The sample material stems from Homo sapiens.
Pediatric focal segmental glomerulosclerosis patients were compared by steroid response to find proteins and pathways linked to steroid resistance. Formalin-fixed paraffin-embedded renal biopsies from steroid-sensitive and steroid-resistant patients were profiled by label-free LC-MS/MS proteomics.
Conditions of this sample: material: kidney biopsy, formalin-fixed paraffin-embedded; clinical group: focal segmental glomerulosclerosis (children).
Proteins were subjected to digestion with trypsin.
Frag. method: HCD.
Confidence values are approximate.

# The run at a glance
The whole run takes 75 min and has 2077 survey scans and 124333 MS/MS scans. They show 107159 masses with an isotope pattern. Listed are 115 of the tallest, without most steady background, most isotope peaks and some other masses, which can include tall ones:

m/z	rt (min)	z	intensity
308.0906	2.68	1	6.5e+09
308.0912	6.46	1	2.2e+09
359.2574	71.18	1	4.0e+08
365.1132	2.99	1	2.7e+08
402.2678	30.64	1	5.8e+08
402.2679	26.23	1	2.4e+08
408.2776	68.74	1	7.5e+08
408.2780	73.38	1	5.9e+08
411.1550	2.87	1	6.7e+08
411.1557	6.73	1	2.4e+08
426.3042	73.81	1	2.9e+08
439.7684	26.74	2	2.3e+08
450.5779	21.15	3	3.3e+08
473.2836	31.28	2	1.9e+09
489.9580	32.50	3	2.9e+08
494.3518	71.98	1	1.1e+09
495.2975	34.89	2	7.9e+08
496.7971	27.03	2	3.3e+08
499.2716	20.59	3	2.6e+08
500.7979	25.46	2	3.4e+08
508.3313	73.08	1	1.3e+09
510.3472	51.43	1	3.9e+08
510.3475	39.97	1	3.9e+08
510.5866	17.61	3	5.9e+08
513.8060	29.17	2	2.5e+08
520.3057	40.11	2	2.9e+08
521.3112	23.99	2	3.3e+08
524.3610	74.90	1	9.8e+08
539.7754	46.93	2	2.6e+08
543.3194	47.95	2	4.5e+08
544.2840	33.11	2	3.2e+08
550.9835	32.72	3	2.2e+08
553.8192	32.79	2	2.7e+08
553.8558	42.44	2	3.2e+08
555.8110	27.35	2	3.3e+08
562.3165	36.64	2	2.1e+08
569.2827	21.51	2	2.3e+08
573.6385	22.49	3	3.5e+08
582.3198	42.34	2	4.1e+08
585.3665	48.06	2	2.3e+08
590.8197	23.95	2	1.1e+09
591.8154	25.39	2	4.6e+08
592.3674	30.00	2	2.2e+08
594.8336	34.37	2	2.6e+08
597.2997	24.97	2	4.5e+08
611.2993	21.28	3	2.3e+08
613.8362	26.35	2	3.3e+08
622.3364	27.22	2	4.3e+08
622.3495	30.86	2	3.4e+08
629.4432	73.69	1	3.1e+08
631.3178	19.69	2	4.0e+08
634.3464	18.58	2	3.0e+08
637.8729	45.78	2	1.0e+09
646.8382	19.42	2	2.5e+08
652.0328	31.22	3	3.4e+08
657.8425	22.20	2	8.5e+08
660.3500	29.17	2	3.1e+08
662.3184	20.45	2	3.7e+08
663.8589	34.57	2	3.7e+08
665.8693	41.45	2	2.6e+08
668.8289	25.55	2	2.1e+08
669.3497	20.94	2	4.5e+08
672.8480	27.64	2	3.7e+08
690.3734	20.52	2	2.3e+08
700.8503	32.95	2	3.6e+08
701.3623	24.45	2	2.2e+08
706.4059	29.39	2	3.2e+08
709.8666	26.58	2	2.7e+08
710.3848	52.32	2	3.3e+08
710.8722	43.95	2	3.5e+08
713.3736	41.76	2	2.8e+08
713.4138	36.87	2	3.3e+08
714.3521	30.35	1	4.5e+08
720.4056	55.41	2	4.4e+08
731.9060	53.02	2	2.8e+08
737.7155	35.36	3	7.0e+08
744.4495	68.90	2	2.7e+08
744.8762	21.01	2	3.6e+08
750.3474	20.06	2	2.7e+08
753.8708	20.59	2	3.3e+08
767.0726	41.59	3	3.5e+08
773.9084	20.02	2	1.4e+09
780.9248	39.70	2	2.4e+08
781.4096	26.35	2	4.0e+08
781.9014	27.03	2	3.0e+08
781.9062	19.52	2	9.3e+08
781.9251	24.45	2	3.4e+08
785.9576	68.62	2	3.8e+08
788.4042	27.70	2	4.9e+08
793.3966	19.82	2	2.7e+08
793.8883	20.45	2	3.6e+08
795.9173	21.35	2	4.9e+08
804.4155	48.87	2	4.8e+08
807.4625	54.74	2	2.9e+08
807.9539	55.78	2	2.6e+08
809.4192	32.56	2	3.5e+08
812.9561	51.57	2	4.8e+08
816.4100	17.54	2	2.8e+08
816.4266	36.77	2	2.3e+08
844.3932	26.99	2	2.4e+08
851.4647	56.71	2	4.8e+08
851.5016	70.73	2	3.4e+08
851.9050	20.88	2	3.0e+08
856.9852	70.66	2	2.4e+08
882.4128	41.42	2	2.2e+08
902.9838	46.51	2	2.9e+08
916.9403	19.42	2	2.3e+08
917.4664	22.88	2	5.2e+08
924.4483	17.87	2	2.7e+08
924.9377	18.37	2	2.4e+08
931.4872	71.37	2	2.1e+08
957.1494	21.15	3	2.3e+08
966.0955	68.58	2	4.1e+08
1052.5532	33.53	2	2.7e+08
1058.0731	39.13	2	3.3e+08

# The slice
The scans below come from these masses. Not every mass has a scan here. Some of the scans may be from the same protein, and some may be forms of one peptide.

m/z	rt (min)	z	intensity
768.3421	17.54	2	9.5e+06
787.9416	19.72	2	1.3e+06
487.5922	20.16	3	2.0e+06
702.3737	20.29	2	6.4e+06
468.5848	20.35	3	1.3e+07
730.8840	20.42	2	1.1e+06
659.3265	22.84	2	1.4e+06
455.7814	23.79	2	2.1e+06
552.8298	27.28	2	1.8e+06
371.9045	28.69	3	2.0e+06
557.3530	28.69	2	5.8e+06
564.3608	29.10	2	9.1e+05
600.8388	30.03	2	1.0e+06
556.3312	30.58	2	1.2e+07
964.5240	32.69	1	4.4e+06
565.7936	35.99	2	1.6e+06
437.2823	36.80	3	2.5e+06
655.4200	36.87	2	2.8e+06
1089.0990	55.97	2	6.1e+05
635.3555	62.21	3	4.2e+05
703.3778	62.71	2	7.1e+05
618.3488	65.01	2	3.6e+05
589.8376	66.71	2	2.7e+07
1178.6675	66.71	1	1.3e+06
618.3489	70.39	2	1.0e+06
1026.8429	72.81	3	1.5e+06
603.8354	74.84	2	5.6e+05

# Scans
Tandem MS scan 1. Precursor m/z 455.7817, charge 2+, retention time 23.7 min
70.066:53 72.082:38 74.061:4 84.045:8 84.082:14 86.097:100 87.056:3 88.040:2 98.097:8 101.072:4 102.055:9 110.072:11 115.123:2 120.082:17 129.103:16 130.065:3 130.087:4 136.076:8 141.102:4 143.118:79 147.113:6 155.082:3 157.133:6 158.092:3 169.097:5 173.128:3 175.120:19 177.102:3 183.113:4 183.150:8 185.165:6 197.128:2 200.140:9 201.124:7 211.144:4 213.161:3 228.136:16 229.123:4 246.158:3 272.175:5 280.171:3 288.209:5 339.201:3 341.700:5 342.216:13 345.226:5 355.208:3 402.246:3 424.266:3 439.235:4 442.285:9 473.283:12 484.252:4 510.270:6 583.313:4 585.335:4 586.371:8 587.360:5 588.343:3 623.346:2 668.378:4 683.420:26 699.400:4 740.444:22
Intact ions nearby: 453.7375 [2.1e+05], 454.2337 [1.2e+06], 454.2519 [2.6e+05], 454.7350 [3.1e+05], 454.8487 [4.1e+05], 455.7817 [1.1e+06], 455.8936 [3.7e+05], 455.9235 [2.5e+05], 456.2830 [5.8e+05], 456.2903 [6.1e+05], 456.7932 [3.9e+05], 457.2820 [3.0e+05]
Call: [Carbamidomethyl]-LGPLQVAR [0.85]
What each peak is: y1+ at 175.120 | y2+ at 246.158 | y3+ at 345.226 | y4+ at 473.283 | y5+ at 586.371 | y6+ at 683.420 | y6++ at 342.216 | y7+ at 740.444 | b2+ at 228.136 | y1-NH3+ at 158.092 | a1+ at 143.118 | a2+ at 200.140 | int(GP) at 155.082 | int(PL-CO) at 183.150 | int(PL) at 211.144 | imm. P at 70.066 | imm. V at 72.082 | imm. Q-NH3 at 84.045 | imm. L/I at 86.097 | imm. Q at 101.072

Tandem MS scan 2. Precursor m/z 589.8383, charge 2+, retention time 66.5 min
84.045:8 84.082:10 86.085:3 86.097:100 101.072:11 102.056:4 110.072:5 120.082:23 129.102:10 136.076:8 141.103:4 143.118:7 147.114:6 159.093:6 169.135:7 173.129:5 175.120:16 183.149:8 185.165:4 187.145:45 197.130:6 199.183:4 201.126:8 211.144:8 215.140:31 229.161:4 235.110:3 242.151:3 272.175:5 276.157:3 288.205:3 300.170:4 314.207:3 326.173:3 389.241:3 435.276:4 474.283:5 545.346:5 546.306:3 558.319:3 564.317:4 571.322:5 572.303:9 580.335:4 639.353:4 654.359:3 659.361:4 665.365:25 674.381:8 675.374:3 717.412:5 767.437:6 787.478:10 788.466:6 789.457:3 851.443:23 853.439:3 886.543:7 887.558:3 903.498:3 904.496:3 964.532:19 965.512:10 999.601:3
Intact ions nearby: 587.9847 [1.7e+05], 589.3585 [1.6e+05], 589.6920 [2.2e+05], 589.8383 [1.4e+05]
Call: TLLWTELFR [0.99]
What each peak is: y1+ at 175.120 | y3+ at 435.276 | y4+ at 564.317 | y5+ at 665.365 | y6+ at 851.443 | y7+ at 964.532 | b2+ at 215.140 | y4-H2O+ at 546.306 | b2-H2O+ at 197.130 | a2+ at 187.145 | int(LW-CO) at 272.175 | int(LW) at 300.170 | imm. E-H2O at 84.045 | imm. L/I at 86.097 | imm. E at 102.056 | imm. F at 120.082 | imm. W at 159.093

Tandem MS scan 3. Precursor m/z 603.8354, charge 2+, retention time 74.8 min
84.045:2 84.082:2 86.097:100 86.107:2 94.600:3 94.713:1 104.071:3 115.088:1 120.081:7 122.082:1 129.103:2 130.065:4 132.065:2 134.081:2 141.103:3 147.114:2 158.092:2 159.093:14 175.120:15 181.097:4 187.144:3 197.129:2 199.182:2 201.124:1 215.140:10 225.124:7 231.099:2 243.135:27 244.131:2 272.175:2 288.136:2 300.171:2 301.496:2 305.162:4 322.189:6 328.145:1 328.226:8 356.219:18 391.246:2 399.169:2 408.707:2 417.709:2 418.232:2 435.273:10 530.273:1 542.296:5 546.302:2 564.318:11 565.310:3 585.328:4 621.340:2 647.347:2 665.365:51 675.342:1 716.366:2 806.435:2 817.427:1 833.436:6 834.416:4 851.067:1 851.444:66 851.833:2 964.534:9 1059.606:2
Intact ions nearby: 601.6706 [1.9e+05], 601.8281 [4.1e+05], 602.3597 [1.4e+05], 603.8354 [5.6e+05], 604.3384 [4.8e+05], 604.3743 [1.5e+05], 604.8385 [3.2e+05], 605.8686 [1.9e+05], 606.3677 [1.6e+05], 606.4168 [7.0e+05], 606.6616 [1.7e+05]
Relative to scan 2, the neutral mass is about 27.99 Da heavier. Shared peaks include that scan's y1+, y3+, y4+, y5+, y6+ and y7+. Shifted by that mass: that scan's b2+ to 243.135.
Call: [Formyl]-TLLWTELFR [0.90]
What each peak is: y1+ at 175.120 | y2+ at 322.189 | y3+ at 435.273 | y4+ at 564.318 | y5+ at 665.365 | y6+ at 851.444 | y7+ at 964.534 | b2+ at 243.135 | b3+ at 356.219 | b4+ at 542.296 | y1-NH3+ at 158.092 | y2-NH3+ at 305.162 | y4-H2O+ at 546.302 | y6-H2O+ at 833.436 | y6-NH3+ at 834.416 | y6-NH3++ at 417.709 | y8-H2O+ at 1059.606 | b2-H2O+ at 225.124 | a2+ at 215.140 | a3+ at 328.226 | int(TE) at 231.099 | int(LW-CO) at 272.175 | int(WT) at 288.136 | int(LW) at 300.171 | imm. E-H2O at 84.045 | imm. L/I at 86.097 | imm. F at 120.081 | imm. W at 159.093

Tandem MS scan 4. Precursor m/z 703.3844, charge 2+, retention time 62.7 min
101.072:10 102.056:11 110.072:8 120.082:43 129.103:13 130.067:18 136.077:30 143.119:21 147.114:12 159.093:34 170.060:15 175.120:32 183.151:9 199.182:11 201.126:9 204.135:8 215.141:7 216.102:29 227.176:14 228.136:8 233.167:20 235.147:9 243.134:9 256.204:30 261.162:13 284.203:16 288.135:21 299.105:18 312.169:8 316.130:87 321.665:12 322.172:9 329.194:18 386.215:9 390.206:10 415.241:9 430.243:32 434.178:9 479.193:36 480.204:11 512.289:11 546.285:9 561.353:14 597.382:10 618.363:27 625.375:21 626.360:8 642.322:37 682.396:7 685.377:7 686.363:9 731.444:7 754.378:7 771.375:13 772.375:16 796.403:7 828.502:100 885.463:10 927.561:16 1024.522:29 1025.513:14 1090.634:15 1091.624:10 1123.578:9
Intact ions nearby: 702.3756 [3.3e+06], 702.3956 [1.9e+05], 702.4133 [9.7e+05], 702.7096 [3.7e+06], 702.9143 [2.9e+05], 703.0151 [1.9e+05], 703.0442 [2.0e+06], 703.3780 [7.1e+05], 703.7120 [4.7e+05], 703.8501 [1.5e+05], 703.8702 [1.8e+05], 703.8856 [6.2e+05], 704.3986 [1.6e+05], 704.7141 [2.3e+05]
Call: WEYVPLGPFLGK [0.99]
What each peak is: y1+ at 147.114 | y2+ at 204.135 | y6+ at 618.363 | y7+ at 731.444 | y8+ at 828.502 | y9+ at 927.561 | y10+ at 1090.634 | b2+ at 316.130 | b3+ at 479.193 | y1-H2O+ at 129.103 | a2+ at 288.135 | int(PLGPF) at 512.289 | int(PLGPFL) at 625.375 | imm. E at 102.056 | imm. F at 120.082 | imm. Y at 136.077 | imm. W at 159.093
Likely also present: FLEVQYLTGGLIEPDTPGR/3 at m/z 702.38, with y1+ at 175.120 | b2+ at 261.162 | y3+ at 329.194 | b3+ at 390.206 | y4+ at 430.243 | y6+ at 642.322

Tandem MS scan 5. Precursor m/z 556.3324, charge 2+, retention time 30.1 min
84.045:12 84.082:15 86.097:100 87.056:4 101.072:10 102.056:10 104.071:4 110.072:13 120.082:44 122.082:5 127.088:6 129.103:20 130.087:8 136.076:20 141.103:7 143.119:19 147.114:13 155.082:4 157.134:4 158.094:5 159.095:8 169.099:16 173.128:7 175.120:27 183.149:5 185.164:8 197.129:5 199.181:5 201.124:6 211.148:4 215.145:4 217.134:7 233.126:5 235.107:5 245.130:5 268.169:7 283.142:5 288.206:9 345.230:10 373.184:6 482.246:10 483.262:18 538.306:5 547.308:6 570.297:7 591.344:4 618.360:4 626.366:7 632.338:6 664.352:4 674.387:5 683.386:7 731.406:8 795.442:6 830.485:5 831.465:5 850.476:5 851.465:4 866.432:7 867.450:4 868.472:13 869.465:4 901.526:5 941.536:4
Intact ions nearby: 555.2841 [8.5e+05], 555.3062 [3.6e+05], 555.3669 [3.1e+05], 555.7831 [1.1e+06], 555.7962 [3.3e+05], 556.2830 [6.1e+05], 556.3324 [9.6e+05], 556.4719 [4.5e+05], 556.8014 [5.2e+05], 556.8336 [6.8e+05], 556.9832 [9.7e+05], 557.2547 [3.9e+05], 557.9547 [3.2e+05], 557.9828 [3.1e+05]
Call: LPAVVTAD[Carbamidomethyl]LR [0.70]
What each peak is: y1+ at 175.120 | y2+ at 288.206 | y5+ at 632.338 | y6+ at 731.406 | y7+ at 830.485 | y8+ at 901.526 | b2+ at 211.148 | y1-NH3+ at 158.094 | a2+ at 183.149 | int(PAV) at 268.169 | imm. L/I at 86.097

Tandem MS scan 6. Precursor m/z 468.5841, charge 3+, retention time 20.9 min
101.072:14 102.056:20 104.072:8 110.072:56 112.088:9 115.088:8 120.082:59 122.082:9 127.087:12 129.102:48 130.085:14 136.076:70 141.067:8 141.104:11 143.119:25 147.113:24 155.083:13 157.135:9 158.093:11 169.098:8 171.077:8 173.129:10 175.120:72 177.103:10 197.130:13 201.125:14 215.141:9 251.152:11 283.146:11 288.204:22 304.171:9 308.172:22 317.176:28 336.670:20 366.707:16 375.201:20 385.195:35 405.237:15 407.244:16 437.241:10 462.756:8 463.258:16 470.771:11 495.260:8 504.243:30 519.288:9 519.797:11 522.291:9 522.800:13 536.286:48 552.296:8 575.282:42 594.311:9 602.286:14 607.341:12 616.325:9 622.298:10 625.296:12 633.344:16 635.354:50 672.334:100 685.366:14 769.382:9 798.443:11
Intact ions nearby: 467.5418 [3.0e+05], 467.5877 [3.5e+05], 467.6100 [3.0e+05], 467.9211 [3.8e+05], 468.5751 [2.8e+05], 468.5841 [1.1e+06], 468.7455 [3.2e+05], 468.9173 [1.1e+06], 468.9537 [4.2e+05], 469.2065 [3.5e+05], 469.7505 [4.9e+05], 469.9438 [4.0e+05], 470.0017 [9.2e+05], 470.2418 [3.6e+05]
Call: GIHVEVPPAEAER [0.99]
What each peak is: y1+ at 175.120 | y3+ at 375.201 | y4+ at 504.243 | y5+ at 575.282 | y6+ at 672.334 | y6++ at 336.670 | y7+ at 769.382 | y7++ at 385.195 | b3+ at 308.172 | b4+ at 407.244 | b5+ at 536.286 | b6+ at 635.354 | b7++ at 366.707 | y1-NH3+ at 158.093 | a2+ at 143.119 | int(PA-CO) at 141.104 | int(PA) at 169.098 | int(VP) at 197.130 | int(IH) at 251.152 | imm. E at 102.056 | imm. H at 110.072 | imm. R-NH3 at 112.088

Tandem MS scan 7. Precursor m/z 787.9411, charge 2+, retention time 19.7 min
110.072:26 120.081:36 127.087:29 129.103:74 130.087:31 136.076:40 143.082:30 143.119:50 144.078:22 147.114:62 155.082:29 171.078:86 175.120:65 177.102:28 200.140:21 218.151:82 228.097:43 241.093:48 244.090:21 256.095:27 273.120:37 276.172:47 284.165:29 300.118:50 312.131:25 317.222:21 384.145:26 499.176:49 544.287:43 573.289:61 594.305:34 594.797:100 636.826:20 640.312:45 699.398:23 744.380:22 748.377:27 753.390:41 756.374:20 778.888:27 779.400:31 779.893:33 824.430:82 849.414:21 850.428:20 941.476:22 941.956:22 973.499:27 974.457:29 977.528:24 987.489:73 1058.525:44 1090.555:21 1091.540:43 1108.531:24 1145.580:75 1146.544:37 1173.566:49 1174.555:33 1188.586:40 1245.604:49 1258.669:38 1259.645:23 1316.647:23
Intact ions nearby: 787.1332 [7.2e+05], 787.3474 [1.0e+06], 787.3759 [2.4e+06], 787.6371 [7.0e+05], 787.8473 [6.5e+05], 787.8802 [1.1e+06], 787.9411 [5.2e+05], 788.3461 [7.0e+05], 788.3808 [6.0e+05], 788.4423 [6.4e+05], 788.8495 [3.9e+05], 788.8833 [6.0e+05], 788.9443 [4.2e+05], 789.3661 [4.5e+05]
Call: TAGVK[Methyl]VETTEDLVAK [0.30]; TAGVKVE[Methyl]TTEDLVAK [0.05]
Same sequence; the site is what is uncertain.
What each peak is (first sequence): y1+ at 147.114 | y2+ at 218.151 | y3+ at 317.222 | b7+ at 699.398 | b11+ at 1145.580 | b11++ at 573.289 | b12+ at 1258.669 | y1-H2O+ at 129.103 | y1-NH3+ at 130.087 | y2-H2O+ at 200.140 | y9-H2O+ at 987.489 | y10-NH3++ at 544.287 | b2-H2O+ at 155.082

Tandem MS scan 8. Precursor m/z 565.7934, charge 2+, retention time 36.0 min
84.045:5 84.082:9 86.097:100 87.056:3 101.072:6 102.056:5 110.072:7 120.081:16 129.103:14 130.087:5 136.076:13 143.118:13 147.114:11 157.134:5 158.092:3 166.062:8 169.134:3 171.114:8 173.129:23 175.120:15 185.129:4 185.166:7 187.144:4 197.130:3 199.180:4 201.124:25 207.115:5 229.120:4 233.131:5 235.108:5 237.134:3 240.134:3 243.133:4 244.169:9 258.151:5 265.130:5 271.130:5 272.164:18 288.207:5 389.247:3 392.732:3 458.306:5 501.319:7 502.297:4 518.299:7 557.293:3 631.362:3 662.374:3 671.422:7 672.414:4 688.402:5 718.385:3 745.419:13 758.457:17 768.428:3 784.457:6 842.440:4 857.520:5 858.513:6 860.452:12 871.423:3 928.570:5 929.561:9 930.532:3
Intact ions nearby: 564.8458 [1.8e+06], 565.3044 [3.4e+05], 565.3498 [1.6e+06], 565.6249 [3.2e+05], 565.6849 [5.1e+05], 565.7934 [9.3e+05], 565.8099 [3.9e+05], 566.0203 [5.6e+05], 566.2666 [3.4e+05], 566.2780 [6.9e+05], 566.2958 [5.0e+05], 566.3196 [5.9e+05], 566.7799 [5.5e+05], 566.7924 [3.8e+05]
Call: [Formyl]-EIDGGLETLR [0.85]
What each peak is: y1+ at 175.120 | y2+ at 288.207 | y3+ at 389.247 | y4+ at 518.299 | y6+ at 688.402 | y7+ at 745.419 | y8+ at 860.452 | b2+ at 271.130 | y1-NH3+ at 158.092 | y8-H2O+ at 842.440 | a2+ at 243.133 | imm. E-H2O at 84.045 | imm. L/I at 86.097 | imm. E at 102.056

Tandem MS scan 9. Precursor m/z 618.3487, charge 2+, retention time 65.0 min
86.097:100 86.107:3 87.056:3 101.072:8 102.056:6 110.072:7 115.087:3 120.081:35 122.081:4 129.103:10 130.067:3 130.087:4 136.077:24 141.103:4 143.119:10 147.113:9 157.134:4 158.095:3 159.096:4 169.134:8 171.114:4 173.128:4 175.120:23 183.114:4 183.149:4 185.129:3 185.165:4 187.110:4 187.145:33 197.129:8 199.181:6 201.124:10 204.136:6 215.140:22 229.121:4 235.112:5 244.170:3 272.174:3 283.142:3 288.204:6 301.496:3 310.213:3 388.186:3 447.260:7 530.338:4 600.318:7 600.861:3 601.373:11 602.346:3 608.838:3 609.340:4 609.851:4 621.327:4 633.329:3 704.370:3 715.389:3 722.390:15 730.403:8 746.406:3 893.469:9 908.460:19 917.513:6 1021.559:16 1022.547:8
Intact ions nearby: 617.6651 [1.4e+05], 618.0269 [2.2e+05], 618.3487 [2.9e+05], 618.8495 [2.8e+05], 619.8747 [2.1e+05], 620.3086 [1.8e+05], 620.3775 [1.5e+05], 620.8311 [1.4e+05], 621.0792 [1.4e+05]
Compared with scan 2, this peptide measures about 57.02 Da heavier. Recurring here: that scan's b2+ and y1+. Moved by the same mass: that scan's y4+ to 621.327, y5+ to 722.390, y6+ to 908.460, y7+ to 1021.559.
Call: TLLWTE[Carbamidomethyl]LFR [0.70]
What each peak is: y1+ at 175.120 | y4+ at 621.327 | y5+ at 722.390 | y6+ at 908.460 | y7+ at 1021.559 | b2+ at 215.140 | y1-NH3+ at 158.095 | y5-H2O+ at 704.370 | b2-H2O+ at 197.129 | b3-H2O+ at 310.213 | a2+ at 187.145 | p-H2O++ at 609.340 | imm. L/I at 86.097 | imm. F at 120.081

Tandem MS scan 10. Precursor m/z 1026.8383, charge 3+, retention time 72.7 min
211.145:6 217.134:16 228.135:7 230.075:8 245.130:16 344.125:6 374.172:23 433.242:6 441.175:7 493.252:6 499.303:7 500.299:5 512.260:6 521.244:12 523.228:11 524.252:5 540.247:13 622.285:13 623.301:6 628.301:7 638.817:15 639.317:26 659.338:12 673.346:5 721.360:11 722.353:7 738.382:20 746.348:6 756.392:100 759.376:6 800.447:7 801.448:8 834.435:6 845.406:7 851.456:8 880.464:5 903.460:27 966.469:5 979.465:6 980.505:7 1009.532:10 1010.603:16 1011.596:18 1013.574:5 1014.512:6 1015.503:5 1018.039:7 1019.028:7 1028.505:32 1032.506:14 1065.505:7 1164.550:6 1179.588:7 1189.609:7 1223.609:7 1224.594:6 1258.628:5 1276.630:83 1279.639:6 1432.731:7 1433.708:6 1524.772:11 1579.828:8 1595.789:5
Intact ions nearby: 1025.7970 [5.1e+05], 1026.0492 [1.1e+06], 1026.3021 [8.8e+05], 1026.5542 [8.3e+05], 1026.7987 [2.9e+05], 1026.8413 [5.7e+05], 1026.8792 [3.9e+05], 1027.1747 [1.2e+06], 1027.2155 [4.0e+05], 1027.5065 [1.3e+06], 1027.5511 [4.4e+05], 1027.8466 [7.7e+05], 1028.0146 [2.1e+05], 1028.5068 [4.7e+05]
Call: DNNPVVVLENELM[Oxidation]YGVPFEFPPEAQSK [0.99]
What each peak is: y4+ at 433.242 | y6+ at 659.338 | y7+ at 756.392 | y8+ at 903.460 | y9+ at 1032.506 | y10+ at 1179.588 | y11+ at 1276.630 | y11++ at 638.817 | y13+ at 1432.731 | y14+ at 1595.789 | b2+ at 230.075 | b3+ at 344.125 | b4+ at 441.175 | b5+ at 540.247 | b6+ at 639.317 | b7+ at 738.382 | b8+ at 851.456 | b9+ at 980.505 | b11+ at 1223.609 | y9-H2O+ at 1014.512 | y11-H2O+ at 1258.628 | b5-NH3+ at 523.228 | b6-NH3+ at 622.285 | b7-NH3+ at 721.360 | b8-NH3+ at 834.435 | int(PF-CO) at 217.134 | int(PF) at 245.130 | int(PFE) at 374.172 | int(PFEF) at 521.244

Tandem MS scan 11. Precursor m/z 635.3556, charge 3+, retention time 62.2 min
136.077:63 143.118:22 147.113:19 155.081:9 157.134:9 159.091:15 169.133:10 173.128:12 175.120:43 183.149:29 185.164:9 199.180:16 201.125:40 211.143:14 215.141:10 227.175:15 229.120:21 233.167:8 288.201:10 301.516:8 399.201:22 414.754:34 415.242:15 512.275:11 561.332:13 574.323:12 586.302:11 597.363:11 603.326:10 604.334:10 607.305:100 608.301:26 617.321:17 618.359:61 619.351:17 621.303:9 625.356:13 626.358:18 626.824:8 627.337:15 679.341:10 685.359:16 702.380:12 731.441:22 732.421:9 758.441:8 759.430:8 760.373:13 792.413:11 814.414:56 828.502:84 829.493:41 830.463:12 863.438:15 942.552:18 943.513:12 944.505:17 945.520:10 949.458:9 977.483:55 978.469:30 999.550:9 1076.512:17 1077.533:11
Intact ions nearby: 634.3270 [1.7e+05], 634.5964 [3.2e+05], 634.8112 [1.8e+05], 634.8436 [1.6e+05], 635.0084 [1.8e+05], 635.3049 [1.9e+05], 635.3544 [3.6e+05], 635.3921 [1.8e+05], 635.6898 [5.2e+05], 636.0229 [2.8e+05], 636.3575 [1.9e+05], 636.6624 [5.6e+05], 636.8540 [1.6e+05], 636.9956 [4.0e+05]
Against scan 4, this peptide measures about 498.29 Da heavier. Shared peaks include scan 4's y1+, y6+, y7+ and y8+. Moved by the same mass: that scan's b2+ to 814.414 (b6+ here), b3+ to 977.483 (b7+ here).
Call: DIQK[Methyl]WEYVPLGPFLGK [0.80]; DIQKWE[Methyl]YVPLGPFLGK [0.05]
Same sequence; the site is what is uncertain.
What each peak is (first sequence): y1+ at 147.113 | y5+ at 561.332 | y6+ at 618.359 | y7+ at 731.441 | y8+ at 828.502 | y8++ at 414.754 | b2+ at 229.120 | b5+ at 685.359 | b6+ at 814.414 | b7+ at 977.483 | b6-NH3++ at 399.201 | a2+ at 201.125 | int(QK[Methyl]WE) at 586.302 | int(K[Methyl]WEY) at 621.303 | imm. Y at 136.077 | imm. W at 159.091

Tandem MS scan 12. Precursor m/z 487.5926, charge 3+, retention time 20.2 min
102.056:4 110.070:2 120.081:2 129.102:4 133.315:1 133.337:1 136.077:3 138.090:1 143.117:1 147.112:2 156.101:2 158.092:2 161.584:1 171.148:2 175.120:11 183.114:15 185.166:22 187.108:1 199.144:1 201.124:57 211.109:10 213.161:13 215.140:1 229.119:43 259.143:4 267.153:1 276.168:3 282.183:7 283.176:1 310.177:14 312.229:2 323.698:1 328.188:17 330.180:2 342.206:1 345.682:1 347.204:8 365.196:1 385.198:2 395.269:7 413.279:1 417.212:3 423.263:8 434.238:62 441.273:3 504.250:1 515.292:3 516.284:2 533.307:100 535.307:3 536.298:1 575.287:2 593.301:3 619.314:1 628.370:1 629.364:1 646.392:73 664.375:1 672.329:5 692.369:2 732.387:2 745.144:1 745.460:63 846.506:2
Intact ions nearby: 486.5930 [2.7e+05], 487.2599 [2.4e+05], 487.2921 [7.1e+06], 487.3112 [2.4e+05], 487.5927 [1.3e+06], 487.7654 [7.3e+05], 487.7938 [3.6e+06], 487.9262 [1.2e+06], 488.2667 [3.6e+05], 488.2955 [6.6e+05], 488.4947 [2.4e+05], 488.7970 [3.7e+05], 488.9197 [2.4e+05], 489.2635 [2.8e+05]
Call: GIH[Carbamidomethyl]VEVPPAEAER [0.20]; [Carbamidomethyl]-GIHVEVPPAEAER [0.20]
Same sequence; the site is what is uncertain.
What each peak is (first sequence): y1+ at 175.120 | y4+ at 504.250 | y5+ at 575.287 | y6+ at 672.329 | y7++ at 385.198 | b3+ at 365.196 | b5+ at 593.301 | b6+ at 692.369 | y1-NH3+ at 158.092 | a2+ at 143.117 | imm. E at 102.056 | imm. H at 110.070

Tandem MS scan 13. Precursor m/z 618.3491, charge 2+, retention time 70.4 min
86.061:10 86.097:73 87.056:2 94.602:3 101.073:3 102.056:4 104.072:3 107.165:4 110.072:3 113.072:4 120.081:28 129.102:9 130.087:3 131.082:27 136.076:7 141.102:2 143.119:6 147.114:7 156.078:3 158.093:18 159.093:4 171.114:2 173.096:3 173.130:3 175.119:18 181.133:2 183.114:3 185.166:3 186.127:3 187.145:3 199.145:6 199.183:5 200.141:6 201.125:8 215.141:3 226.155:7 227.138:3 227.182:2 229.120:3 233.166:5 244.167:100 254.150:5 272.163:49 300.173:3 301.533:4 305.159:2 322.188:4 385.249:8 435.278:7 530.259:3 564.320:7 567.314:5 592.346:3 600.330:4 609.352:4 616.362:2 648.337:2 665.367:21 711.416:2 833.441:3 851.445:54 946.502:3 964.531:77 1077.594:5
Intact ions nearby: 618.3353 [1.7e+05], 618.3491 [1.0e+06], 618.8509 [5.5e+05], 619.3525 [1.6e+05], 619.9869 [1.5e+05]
Call: [Carbamidomethyl]-TLLWTELFR [0.40]
What each peak is: y1+ at 175.119 | y2+ at 322.188 | y3+ at 435.278 | y4+ at 564.320 | y5+ at 665.367 | y6+ at 851.445 | y7+ at 964.531 | y8+ at 1077.594 | b2+ at 272.163 | b3+ at 385.249 | y1-NH3+ at 158.093 | y2-NH3+ at 305.159 | y5-NH3+ at 648.337 | y6-H2O+ at 833.441 | y7-H2O+ at 946.502 | b2-H2O+ at 254.150 | a1+ at 131.082 | a2+ at 244.167 | p-H2O++ at 609.352 | int(LW) at 300.173 | imm. L/I at 86.097 | imm. E at 102.056 | imm. F at 120.081 | imm. W at 159.093

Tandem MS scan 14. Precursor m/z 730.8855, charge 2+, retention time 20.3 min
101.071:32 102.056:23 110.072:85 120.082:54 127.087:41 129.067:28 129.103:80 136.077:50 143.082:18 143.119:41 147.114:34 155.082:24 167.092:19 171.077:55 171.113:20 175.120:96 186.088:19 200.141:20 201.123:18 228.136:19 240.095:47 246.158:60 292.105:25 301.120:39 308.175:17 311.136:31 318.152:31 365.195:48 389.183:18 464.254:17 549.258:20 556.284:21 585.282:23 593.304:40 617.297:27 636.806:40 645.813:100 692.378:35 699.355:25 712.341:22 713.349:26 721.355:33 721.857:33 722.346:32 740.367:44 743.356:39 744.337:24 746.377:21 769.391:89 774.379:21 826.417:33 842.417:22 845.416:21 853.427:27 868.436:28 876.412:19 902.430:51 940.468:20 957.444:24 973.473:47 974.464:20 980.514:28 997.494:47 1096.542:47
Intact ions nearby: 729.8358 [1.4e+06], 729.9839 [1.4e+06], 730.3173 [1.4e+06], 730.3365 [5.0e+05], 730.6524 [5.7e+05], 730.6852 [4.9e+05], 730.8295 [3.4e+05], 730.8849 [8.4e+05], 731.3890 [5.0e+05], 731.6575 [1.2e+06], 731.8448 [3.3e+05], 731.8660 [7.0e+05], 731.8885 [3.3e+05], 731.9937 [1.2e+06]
Compared with scan 6, this peptide measures about 57.03 Da heavier. Recurring here: scan 6's y1+ and y7+. Shifted by that mass: that scan's b3+ to 365.195, b5+ to 593.304, b6+ to 692.378.
Call: GIH[Carbamidomethyl]VEVPPAEAER [0.50]; [Carbamidomethyl]-GIHVEVPPAEAER [0.10]
Same sequence; the site is what is uncertain.
What each peak is (first sequence): y1+ at 175.120 | y7+ at 769.391 | y8+ at 868.436 | y9+ at 997.494 | y10+ at 1096.542 | y11++ at 645.813 | b2+ at 171.113 | b3+ at 365.195 | b4+ at 464.254 | b5+ at 593.304 | b6+ at 692.378 | a2+ at 143.119 | imm. E at 102.056 | imm. H at 110.072

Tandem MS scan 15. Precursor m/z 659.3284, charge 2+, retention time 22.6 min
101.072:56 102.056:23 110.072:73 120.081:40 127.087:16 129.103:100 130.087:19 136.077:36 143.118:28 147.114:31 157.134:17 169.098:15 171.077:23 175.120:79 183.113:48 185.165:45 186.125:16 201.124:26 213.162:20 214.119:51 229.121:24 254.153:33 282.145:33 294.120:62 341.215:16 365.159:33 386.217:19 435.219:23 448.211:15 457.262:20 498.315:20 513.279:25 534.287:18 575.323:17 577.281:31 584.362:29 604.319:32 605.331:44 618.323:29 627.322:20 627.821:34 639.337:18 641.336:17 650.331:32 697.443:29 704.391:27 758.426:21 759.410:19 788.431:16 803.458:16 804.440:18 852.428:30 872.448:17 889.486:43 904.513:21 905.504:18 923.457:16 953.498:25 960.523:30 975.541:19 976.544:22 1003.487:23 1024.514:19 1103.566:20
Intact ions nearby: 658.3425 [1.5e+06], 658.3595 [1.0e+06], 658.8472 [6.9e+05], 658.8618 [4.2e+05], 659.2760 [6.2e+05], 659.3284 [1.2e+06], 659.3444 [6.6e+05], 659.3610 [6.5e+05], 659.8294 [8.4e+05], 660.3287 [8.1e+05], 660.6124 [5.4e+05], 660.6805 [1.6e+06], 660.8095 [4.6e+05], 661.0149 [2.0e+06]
Call: [Formyl]-QHATNVGIM[Oxidation]FR [0.85]
What each peak is: y1+ at 175.120 | y5+ at 639.337 | y7+ at 852.428 | y8+ at 953.498 | y9+ at 1024.514 | b2+ at 294.120 | b3+ at 365.159 | y8-CH4SO+ at 889.486 | y9-CH4SO+ at 960.523 | p-CH4SO++ at 627.322 | imm. Q at 101.072 | imm. H at 110.072 | imm. F at 120.081

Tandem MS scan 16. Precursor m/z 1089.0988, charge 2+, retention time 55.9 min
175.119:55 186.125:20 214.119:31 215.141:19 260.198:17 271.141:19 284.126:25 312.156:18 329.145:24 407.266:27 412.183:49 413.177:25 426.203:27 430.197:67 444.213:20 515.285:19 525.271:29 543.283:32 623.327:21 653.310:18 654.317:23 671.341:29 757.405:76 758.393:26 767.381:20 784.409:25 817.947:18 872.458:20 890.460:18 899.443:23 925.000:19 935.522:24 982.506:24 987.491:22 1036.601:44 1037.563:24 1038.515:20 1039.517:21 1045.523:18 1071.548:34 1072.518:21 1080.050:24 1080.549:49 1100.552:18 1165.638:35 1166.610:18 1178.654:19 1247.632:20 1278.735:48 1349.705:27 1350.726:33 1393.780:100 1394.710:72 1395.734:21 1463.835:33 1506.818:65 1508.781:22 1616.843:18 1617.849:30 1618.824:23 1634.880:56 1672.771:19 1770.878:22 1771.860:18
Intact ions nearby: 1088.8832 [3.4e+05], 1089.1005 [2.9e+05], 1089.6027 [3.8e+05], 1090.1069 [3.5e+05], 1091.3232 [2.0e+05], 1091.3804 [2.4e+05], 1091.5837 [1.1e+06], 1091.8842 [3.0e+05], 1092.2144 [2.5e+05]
Call: VNDTIQIDLETGK[Methyl]ITDFIK [0.65]; VNDTIQIDLETGKITD[Methyl]FIK [0.15]
Same sequence; the site is what is uncertain.
What each peak is (first sequence): y2+ at 260.198 | y3+ at 407.266 | y9+ at 1036.601 | y10+ at 1165.638 | y11+ at 1278.735 | y12+ at 1393.780 | y13+ at 1506.818 | y14+ at 1634.880 | y14++ at 817.947 | b2+ at 214.119 | b3+ at 329.145 | b4+ at 430.197 | b5+ at 543.283 | b6+ at 671.341 | b7+ at 784.409 | b8+ at 899.443 | b16+ at 1770.878 | y14-NH3+ at 1617.849 | b4-H2O+ at 412.183 | b5-H2O+ at 525.271 | b6-NH3+ at 654.317 | b7-NH3+ at 767.381 | a2+ at 186.125 | a5+ at 515.285

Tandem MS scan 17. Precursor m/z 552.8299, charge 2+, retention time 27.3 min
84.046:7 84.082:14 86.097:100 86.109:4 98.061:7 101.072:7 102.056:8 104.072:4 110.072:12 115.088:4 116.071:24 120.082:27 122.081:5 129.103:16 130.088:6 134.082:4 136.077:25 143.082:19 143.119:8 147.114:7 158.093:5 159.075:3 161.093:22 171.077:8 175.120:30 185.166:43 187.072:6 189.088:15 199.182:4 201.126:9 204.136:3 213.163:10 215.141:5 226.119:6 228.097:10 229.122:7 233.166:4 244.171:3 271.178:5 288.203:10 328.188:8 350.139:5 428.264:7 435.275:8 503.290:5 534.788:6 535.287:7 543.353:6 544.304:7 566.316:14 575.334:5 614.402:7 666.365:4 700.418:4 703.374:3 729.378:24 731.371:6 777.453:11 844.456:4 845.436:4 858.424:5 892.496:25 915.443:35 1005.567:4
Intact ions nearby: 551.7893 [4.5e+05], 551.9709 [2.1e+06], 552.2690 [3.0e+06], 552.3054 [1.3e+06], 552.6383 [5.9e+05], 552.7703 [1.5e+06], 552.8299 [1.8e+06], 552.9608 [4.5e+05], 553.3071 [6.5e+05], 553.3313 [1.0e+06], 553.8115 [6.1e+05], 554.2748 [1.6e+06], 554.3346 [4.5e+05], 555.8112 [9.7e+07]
Call: VIDYAVK[Formyl]IR [0.85]
What each peak is: y1+ at 175.120 | y2+ at 288.203 | y4+ at 543.353 | y5+ at 614.402 | y6+ at 777.453 | y7+ at 892.496 | y8+ at 1005.567 | y8++ at 503.290 | b2+ at 213.163 | b3+ at 328.188 | y1-NH3+ at 158.093 | y2-NH3+ at 271.178 | a2+ at 185.166 | p-NH3++ at 544.304 | imm. L/I at 86.097 | imm. Y at 136.077

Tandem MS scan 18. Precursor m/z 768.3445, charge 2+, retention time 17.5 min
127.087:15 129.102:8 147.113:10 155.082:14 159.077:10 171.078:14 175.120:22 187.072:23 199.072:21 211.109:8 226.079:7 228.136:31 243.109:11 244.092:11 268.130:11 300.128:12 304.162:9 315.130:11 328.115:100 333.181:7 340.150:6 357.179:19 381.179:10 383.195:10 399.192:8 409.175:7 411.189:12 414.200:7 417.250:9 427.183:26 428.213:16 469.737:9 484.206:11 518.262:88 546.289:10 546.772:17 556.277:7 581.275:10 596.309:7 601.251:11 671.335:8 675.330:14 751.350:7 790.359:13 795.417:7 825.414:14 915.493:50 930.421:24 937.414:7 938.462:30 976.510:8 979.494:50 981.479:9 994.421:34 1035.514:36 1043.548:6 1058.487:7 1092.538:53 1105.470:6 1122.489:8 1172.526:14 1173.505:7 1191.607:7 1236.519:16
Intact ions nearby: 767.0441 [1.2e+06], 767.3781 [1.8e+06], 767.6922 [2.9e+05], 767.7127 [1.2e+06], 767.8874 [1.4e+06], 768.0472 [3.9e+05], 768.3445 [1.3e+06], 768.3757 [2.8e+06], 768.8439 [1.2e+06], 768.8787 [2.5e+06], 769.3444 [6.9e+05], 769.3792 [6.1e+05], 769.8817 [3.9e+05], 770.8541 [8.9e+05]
Call: DAINQGM[Oxidation]DEELER [0.99]
What each peak is: y1+ at 175.120 | y2+ at 304.162 | y3+ at 417.250 | y4+ at 546.289 | y5+ at 675.330 | y6+ at 790.359 | y8+ at 994.421 | y9+ at 1122.489 | y10+ at 1236.519 | b2+ at 187.072 | b4+ at 414.200 | y8-CH4SO+ at 930.421 | y9-CH4SO+ at 1058.487 | y9-NH3+ at 1105.470 | y10-CH4SO+ at 1172.526 | b6-H2O+ at 581.275 | a2+ at 159.077

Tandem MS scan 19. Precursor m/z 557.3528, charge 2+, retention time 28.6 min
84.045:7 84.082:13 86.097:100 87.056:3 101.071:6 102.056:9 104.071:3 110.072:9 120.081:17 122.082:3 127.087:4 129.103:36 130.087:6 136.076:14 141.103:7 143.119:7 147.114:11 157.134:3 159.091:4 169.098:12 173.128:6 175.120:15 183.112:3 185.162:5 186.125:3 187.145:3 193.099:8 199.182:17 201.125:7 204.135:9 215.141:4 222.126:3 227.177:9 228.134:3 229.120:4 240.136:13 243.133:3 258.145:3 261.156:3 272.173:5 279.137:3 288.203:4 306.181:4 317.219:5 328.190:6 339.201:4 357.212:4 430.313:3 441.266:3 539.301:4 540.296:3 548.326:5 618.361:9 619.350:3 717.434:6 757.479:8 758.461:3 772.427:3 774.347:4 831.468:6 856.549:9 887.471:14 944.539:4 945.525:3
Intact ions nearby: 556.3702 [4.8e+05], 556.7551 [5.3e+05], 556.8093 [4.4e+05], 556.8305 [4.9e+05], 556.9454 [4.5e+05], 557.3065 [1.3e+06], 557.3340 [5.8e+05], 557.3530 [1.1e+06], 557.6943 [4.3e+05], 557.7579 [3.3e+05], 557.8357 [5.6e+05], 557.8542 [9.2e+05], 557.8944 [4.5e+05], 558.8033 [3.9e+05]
Call: EKVDLVLLGK [0.99]
What each peak is: y1+ at 147.114 | y2+ at 204.135 | y3+ at 317.219 | y7+ at 757.479 | y8+ at 856.549 | b2+ at 258.145 | b3+ at 357.212 | y1-H2O+ at 129.103 | y1-NH3+ at 130.087 | y2-H2O+ at 186.125 | b2-H2O+ at 240.136 | b3-H2O+ at 339.201 | a1+ at 102.056 | int(VDL) at 328.190 | imm. E-H2O at 84.045 | imm. K-NH3 at 84.082 | imm. L/I at 86.097

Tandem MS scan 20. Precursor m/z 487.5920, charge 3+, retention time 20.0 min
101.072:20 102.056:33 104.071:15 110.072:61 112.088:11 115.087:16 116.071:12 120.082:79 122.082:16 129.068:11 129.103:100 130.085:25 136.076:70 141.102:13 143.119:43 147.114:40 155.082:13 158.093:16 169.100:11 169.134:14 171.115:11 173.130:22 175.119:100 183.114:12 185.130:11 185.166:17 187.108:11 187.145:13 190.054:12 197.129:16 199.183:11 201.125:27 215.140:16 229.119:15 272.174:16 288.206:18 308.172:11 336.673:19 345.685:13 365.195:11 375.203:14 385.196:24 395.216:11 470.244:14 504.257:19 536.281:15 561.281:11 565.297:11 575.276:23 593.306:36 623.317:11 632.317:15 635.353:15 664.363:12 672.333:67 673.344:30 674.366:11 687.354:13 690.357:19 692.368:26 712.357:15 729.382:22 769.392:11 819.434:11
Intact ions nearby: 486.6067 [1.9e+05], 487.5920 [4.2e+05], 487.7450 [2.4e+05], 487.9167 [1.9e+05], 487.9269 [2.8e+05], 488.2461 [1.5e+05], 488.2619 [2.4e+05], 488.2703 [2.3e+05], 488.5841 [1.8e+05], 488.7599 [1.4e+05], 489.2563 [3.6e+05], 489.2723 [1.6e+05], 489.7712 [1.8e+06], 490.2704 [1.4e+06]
Relative to scan 6, the neutral mass is about 57.02 Da heavier. The peaks in common include scan 6's y1+, y3+, y5+, y6+, y6++, y7+ and y7++. Moved by the same mass, divided by the ion's charge: that scan's b3+ to 365.195, b5+ to 593.306, b6+ to 692.368, b7++ to 395.216.
Call: GIH[Carbamidomethyl]VEVPPAEAER [0.50]; GIHVE[Carbamidomethyl]VPPAEAER [0.15]; [Carbamidomethyl]-GIHVEVPPAEAER [0.10]
Same sequence; the site is what is uncertain.
What each peak is (first sequence): y1+ at 175.119 | y3+ at 375.203 | y5+ at 575.276 | y6+ at 672.333 | y6++ at 336.673 | y7+ at 769.392 | y7++ at 385.196 | b2+ at 171.115 | b3+ at 365.195 | b5+ at 593.306 | b6+ at 692.368 | b7++ at 395.216 | y1-NH3+ at 158.093 | b6-H2O+ at 674.366 | a2+ at 143.119 | int(IH[Carbamidomethyl]VE) at 536.281 | imm. E at 102.056 | imm. H at 110.072 | imm. R-NH3 at 112.088

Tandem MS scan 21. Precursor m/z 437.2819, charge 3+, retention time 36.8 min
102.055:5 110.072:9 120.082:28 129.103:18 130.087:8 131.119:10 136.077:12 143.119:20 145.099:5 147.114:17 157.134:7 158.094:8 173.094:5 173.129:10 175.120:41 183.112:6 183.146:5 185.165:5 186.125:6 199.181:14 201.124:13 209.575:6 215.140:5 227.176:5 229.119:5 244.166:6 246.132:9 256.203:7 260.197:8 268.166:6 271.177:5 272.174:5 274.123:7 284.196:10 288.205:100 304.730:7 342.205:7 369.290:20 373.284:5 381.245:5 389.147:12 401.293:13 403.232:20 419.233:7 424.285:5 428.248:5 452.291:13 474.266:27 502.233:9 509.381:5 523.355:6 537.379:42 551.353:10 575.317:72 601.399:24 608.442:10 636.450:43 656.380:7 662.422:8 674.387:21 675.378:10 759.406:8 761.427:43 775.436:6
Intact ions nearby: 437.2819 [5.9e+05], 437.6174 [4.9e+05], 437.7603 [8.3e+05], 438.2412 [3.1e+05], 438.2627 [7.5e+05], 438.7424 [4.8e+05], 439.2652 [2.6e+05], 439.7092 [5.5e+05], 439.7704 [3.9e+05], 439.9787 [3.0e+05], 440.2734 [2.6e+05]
Call: LK[Methyl]LPAVVTADLR [0.85]
What each peak is: y1+ at 175.120 | y2+ at 288.205 | y3+ at 403.232 | y4+ at 474.266 | y5+ at 575.317 | y6+ at 674.387 | b2+ at 256.203 | b3+ at 369.290 | b5+ at 537.379 | b6+ at 636.450 | y1-NH3+ at 158.094 | y2-NH3+ at 271.177 | y6-H2O+ at 656.380 | a5+ at 509.381 | int(TA-CO) at 145.099 | int(TA) at 173.094 | int(VT-CO) at 173.129 | int(VT-H2O) at 183.112 | int(VT) at 201.124 | int(DL) at 229.119 | int(PAV) at 268.166

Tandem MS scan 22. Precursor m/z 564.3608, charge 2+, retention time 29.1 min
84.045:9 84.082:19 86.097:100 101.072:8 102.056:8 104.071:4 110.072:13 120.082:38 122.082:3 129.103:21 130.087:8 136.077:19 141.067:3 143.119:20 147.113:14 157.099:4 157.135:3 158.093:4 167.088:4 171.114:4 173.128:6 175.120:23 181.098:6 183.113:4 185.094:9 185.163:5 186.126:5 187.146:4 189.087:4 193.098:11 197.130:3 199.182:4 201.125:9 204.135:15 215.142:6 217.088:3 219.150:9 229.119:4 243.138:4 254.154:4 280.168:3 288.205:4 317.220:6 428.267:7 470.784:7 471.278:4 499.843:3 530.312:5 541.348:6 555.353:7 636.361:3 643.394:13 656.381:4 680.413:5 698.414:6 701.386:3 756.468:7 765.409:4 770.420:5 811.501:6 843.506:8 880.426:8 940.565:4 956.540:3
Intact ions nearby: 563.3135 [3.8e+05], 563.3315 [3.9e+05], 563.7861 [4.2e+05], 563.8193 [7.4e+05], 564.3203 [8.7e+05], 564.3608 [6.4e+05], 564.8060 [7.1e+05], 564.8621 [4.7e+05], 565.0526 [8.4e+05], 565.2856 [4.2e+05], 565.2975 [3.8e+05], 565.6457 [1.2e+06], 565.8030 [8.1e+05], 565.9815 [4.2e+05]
Call: none found

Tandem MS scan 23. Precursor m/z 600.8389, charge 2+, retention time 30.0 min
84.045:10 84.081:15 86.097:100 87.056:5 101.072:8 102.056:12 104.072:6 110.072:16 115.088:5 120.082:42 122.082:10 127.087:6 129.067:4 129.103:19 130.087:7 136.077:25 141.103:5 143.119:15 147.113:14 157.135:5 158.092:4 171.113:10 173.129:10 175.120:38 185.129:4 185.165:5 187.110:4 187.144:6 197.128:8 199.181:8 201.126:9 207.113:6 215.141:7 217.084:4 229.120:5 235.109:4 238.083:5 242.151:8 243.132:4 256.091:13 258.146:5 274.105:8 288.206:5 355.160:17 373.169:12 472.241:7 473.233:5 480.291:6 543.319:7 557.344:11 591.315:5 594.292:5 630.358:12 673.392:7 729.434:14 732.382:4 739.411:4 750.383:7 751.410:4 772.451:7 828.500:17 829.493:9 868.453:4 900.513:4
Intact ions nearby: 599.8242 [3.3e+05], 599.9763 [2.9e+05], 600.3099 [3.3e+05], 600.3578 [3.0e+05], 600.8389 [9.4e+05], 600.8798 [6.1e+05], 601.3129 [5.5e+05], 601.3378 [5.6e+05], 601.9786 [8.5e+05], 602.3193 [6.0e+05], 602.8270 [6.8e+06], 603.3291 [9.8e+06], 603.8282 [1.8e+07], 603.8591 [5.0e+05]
Call: [Formyl]-ASSVVVSGTPIR [0.85]
What each peak is: y1+ at 175.120 | y2+ at 288.206 | y5+ at 543.319 | y6+ at 630.358 | y7+ at 729.434 | y8+ at 828.500 | b3+ at 274.105 | b4+ at 373.169 | b5+ at 472.241 | y1-NH3+ at 158.092 | b3-H2O+ at 256.091 | b4-H2O+ at 355.160 | imm. L/I at 86.097

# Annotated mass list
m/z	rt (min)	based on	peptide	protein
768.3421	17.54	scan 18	DAINQGM[Oxidation]DEELER	PDHB
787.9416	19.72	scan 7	TAGVK[Methyl]VETTEDLVAK (only a guess)	ETFB, if the peptide is right
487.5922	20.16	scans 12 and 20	GIH[Carbamidomethyl]VEVPPAEAER (uncertain)	ETFB, if the peptide is right
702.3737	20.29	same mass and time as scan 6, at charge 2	GIHVEVPPAEAER	ETFB
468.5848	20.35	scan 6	GIHVEVPPAEAER	ETFB
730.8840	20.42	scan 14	GIH[Carbamidomethyl]VEVPPAEAER (uncertain)	ETFB, if the peptide is right
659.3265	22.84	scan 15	[Formyl]-QHATNVGIM[Oxidation]FR	FAH
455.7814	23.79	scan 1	[Carbamidomethyl]-LGPLQVAR	ETFB
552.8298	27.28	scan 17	VIDYAVK[Formyl]IR	ETFB
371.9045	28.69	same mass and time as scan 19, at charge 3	EKVDLVLLGK	ETFB
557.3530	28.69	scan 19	EKVDLVLLGK	ETFB
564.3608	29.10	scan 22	not assigned	-
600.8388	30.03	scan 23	[Formyl]-ASSVVVSGTPIR	FAH
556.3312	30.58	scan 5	LPAVVTAD[Carbamidomethyl]LR (uncertain)	ETFB, if the peptide is right
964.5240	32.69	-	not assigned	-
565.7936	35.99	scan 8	[Formyl]-EIDGGLETLR	ETFB
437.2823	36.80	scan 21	LK[Methyl]LPAVVTADLR	ETFB
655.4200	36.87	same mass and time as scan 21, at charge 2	LK[Methyl]LPAVVTADLR	ETFB
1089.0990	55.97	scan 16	VNDTIQIDLETGK[Methyl]ITDFIK (site uncertain)	RPS4X
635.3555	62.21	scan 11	DIQK[Methyl]WEYVPLGPFLGK (site uncertain)	FAH
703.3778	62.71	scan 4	WEYVPLGPFLGK	FAH
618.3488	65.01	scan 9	TLLWTE[Carbamidomethyl]LFR (uncertain)	NDUFS8, if the peptide is right
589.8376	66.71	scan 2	TLLWTELFR	NDUFS8
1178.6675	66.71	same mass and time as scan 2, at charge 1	TLLWTELFR	NDUFS8
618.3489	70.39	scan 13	[Carbamidomethyl]-TLLWTELFR (only a guess)	NDUFS8, if the peptide is right
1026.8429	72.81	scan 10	DNNPVVVLENELM[Oxidation]YGVPFEFPPEAQSK	PDHB
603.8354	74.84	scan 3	[Formyl]-TLLWTELFR	NDUFS8

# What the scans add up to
- Scans 1, 6, 8, 17, 19 and 21: 6 peptides of Electron transfer flavoprotein subunit beta (ETFB, P38117). These scans cover residues 13-21, 86-106, 115-124 and 165-186 of its 255 residues. Scans 5, 7, 12, 14 and 20 may belong here too.
- Scans 4, 11, 15 and 23: 4 peptides of Fumarylacetoacetase (FAH, P16930). These scans cover residues 132-142, 163-174 and 238-253 of its 419 residues.
- Scans 10 and 18: 2 peptides of Pyruvate dehydrogenase E1 component subunit beta, mitochondrial (PDHB, P11177). These scans cover residues 37-49 and 193-219 of its 359 residues.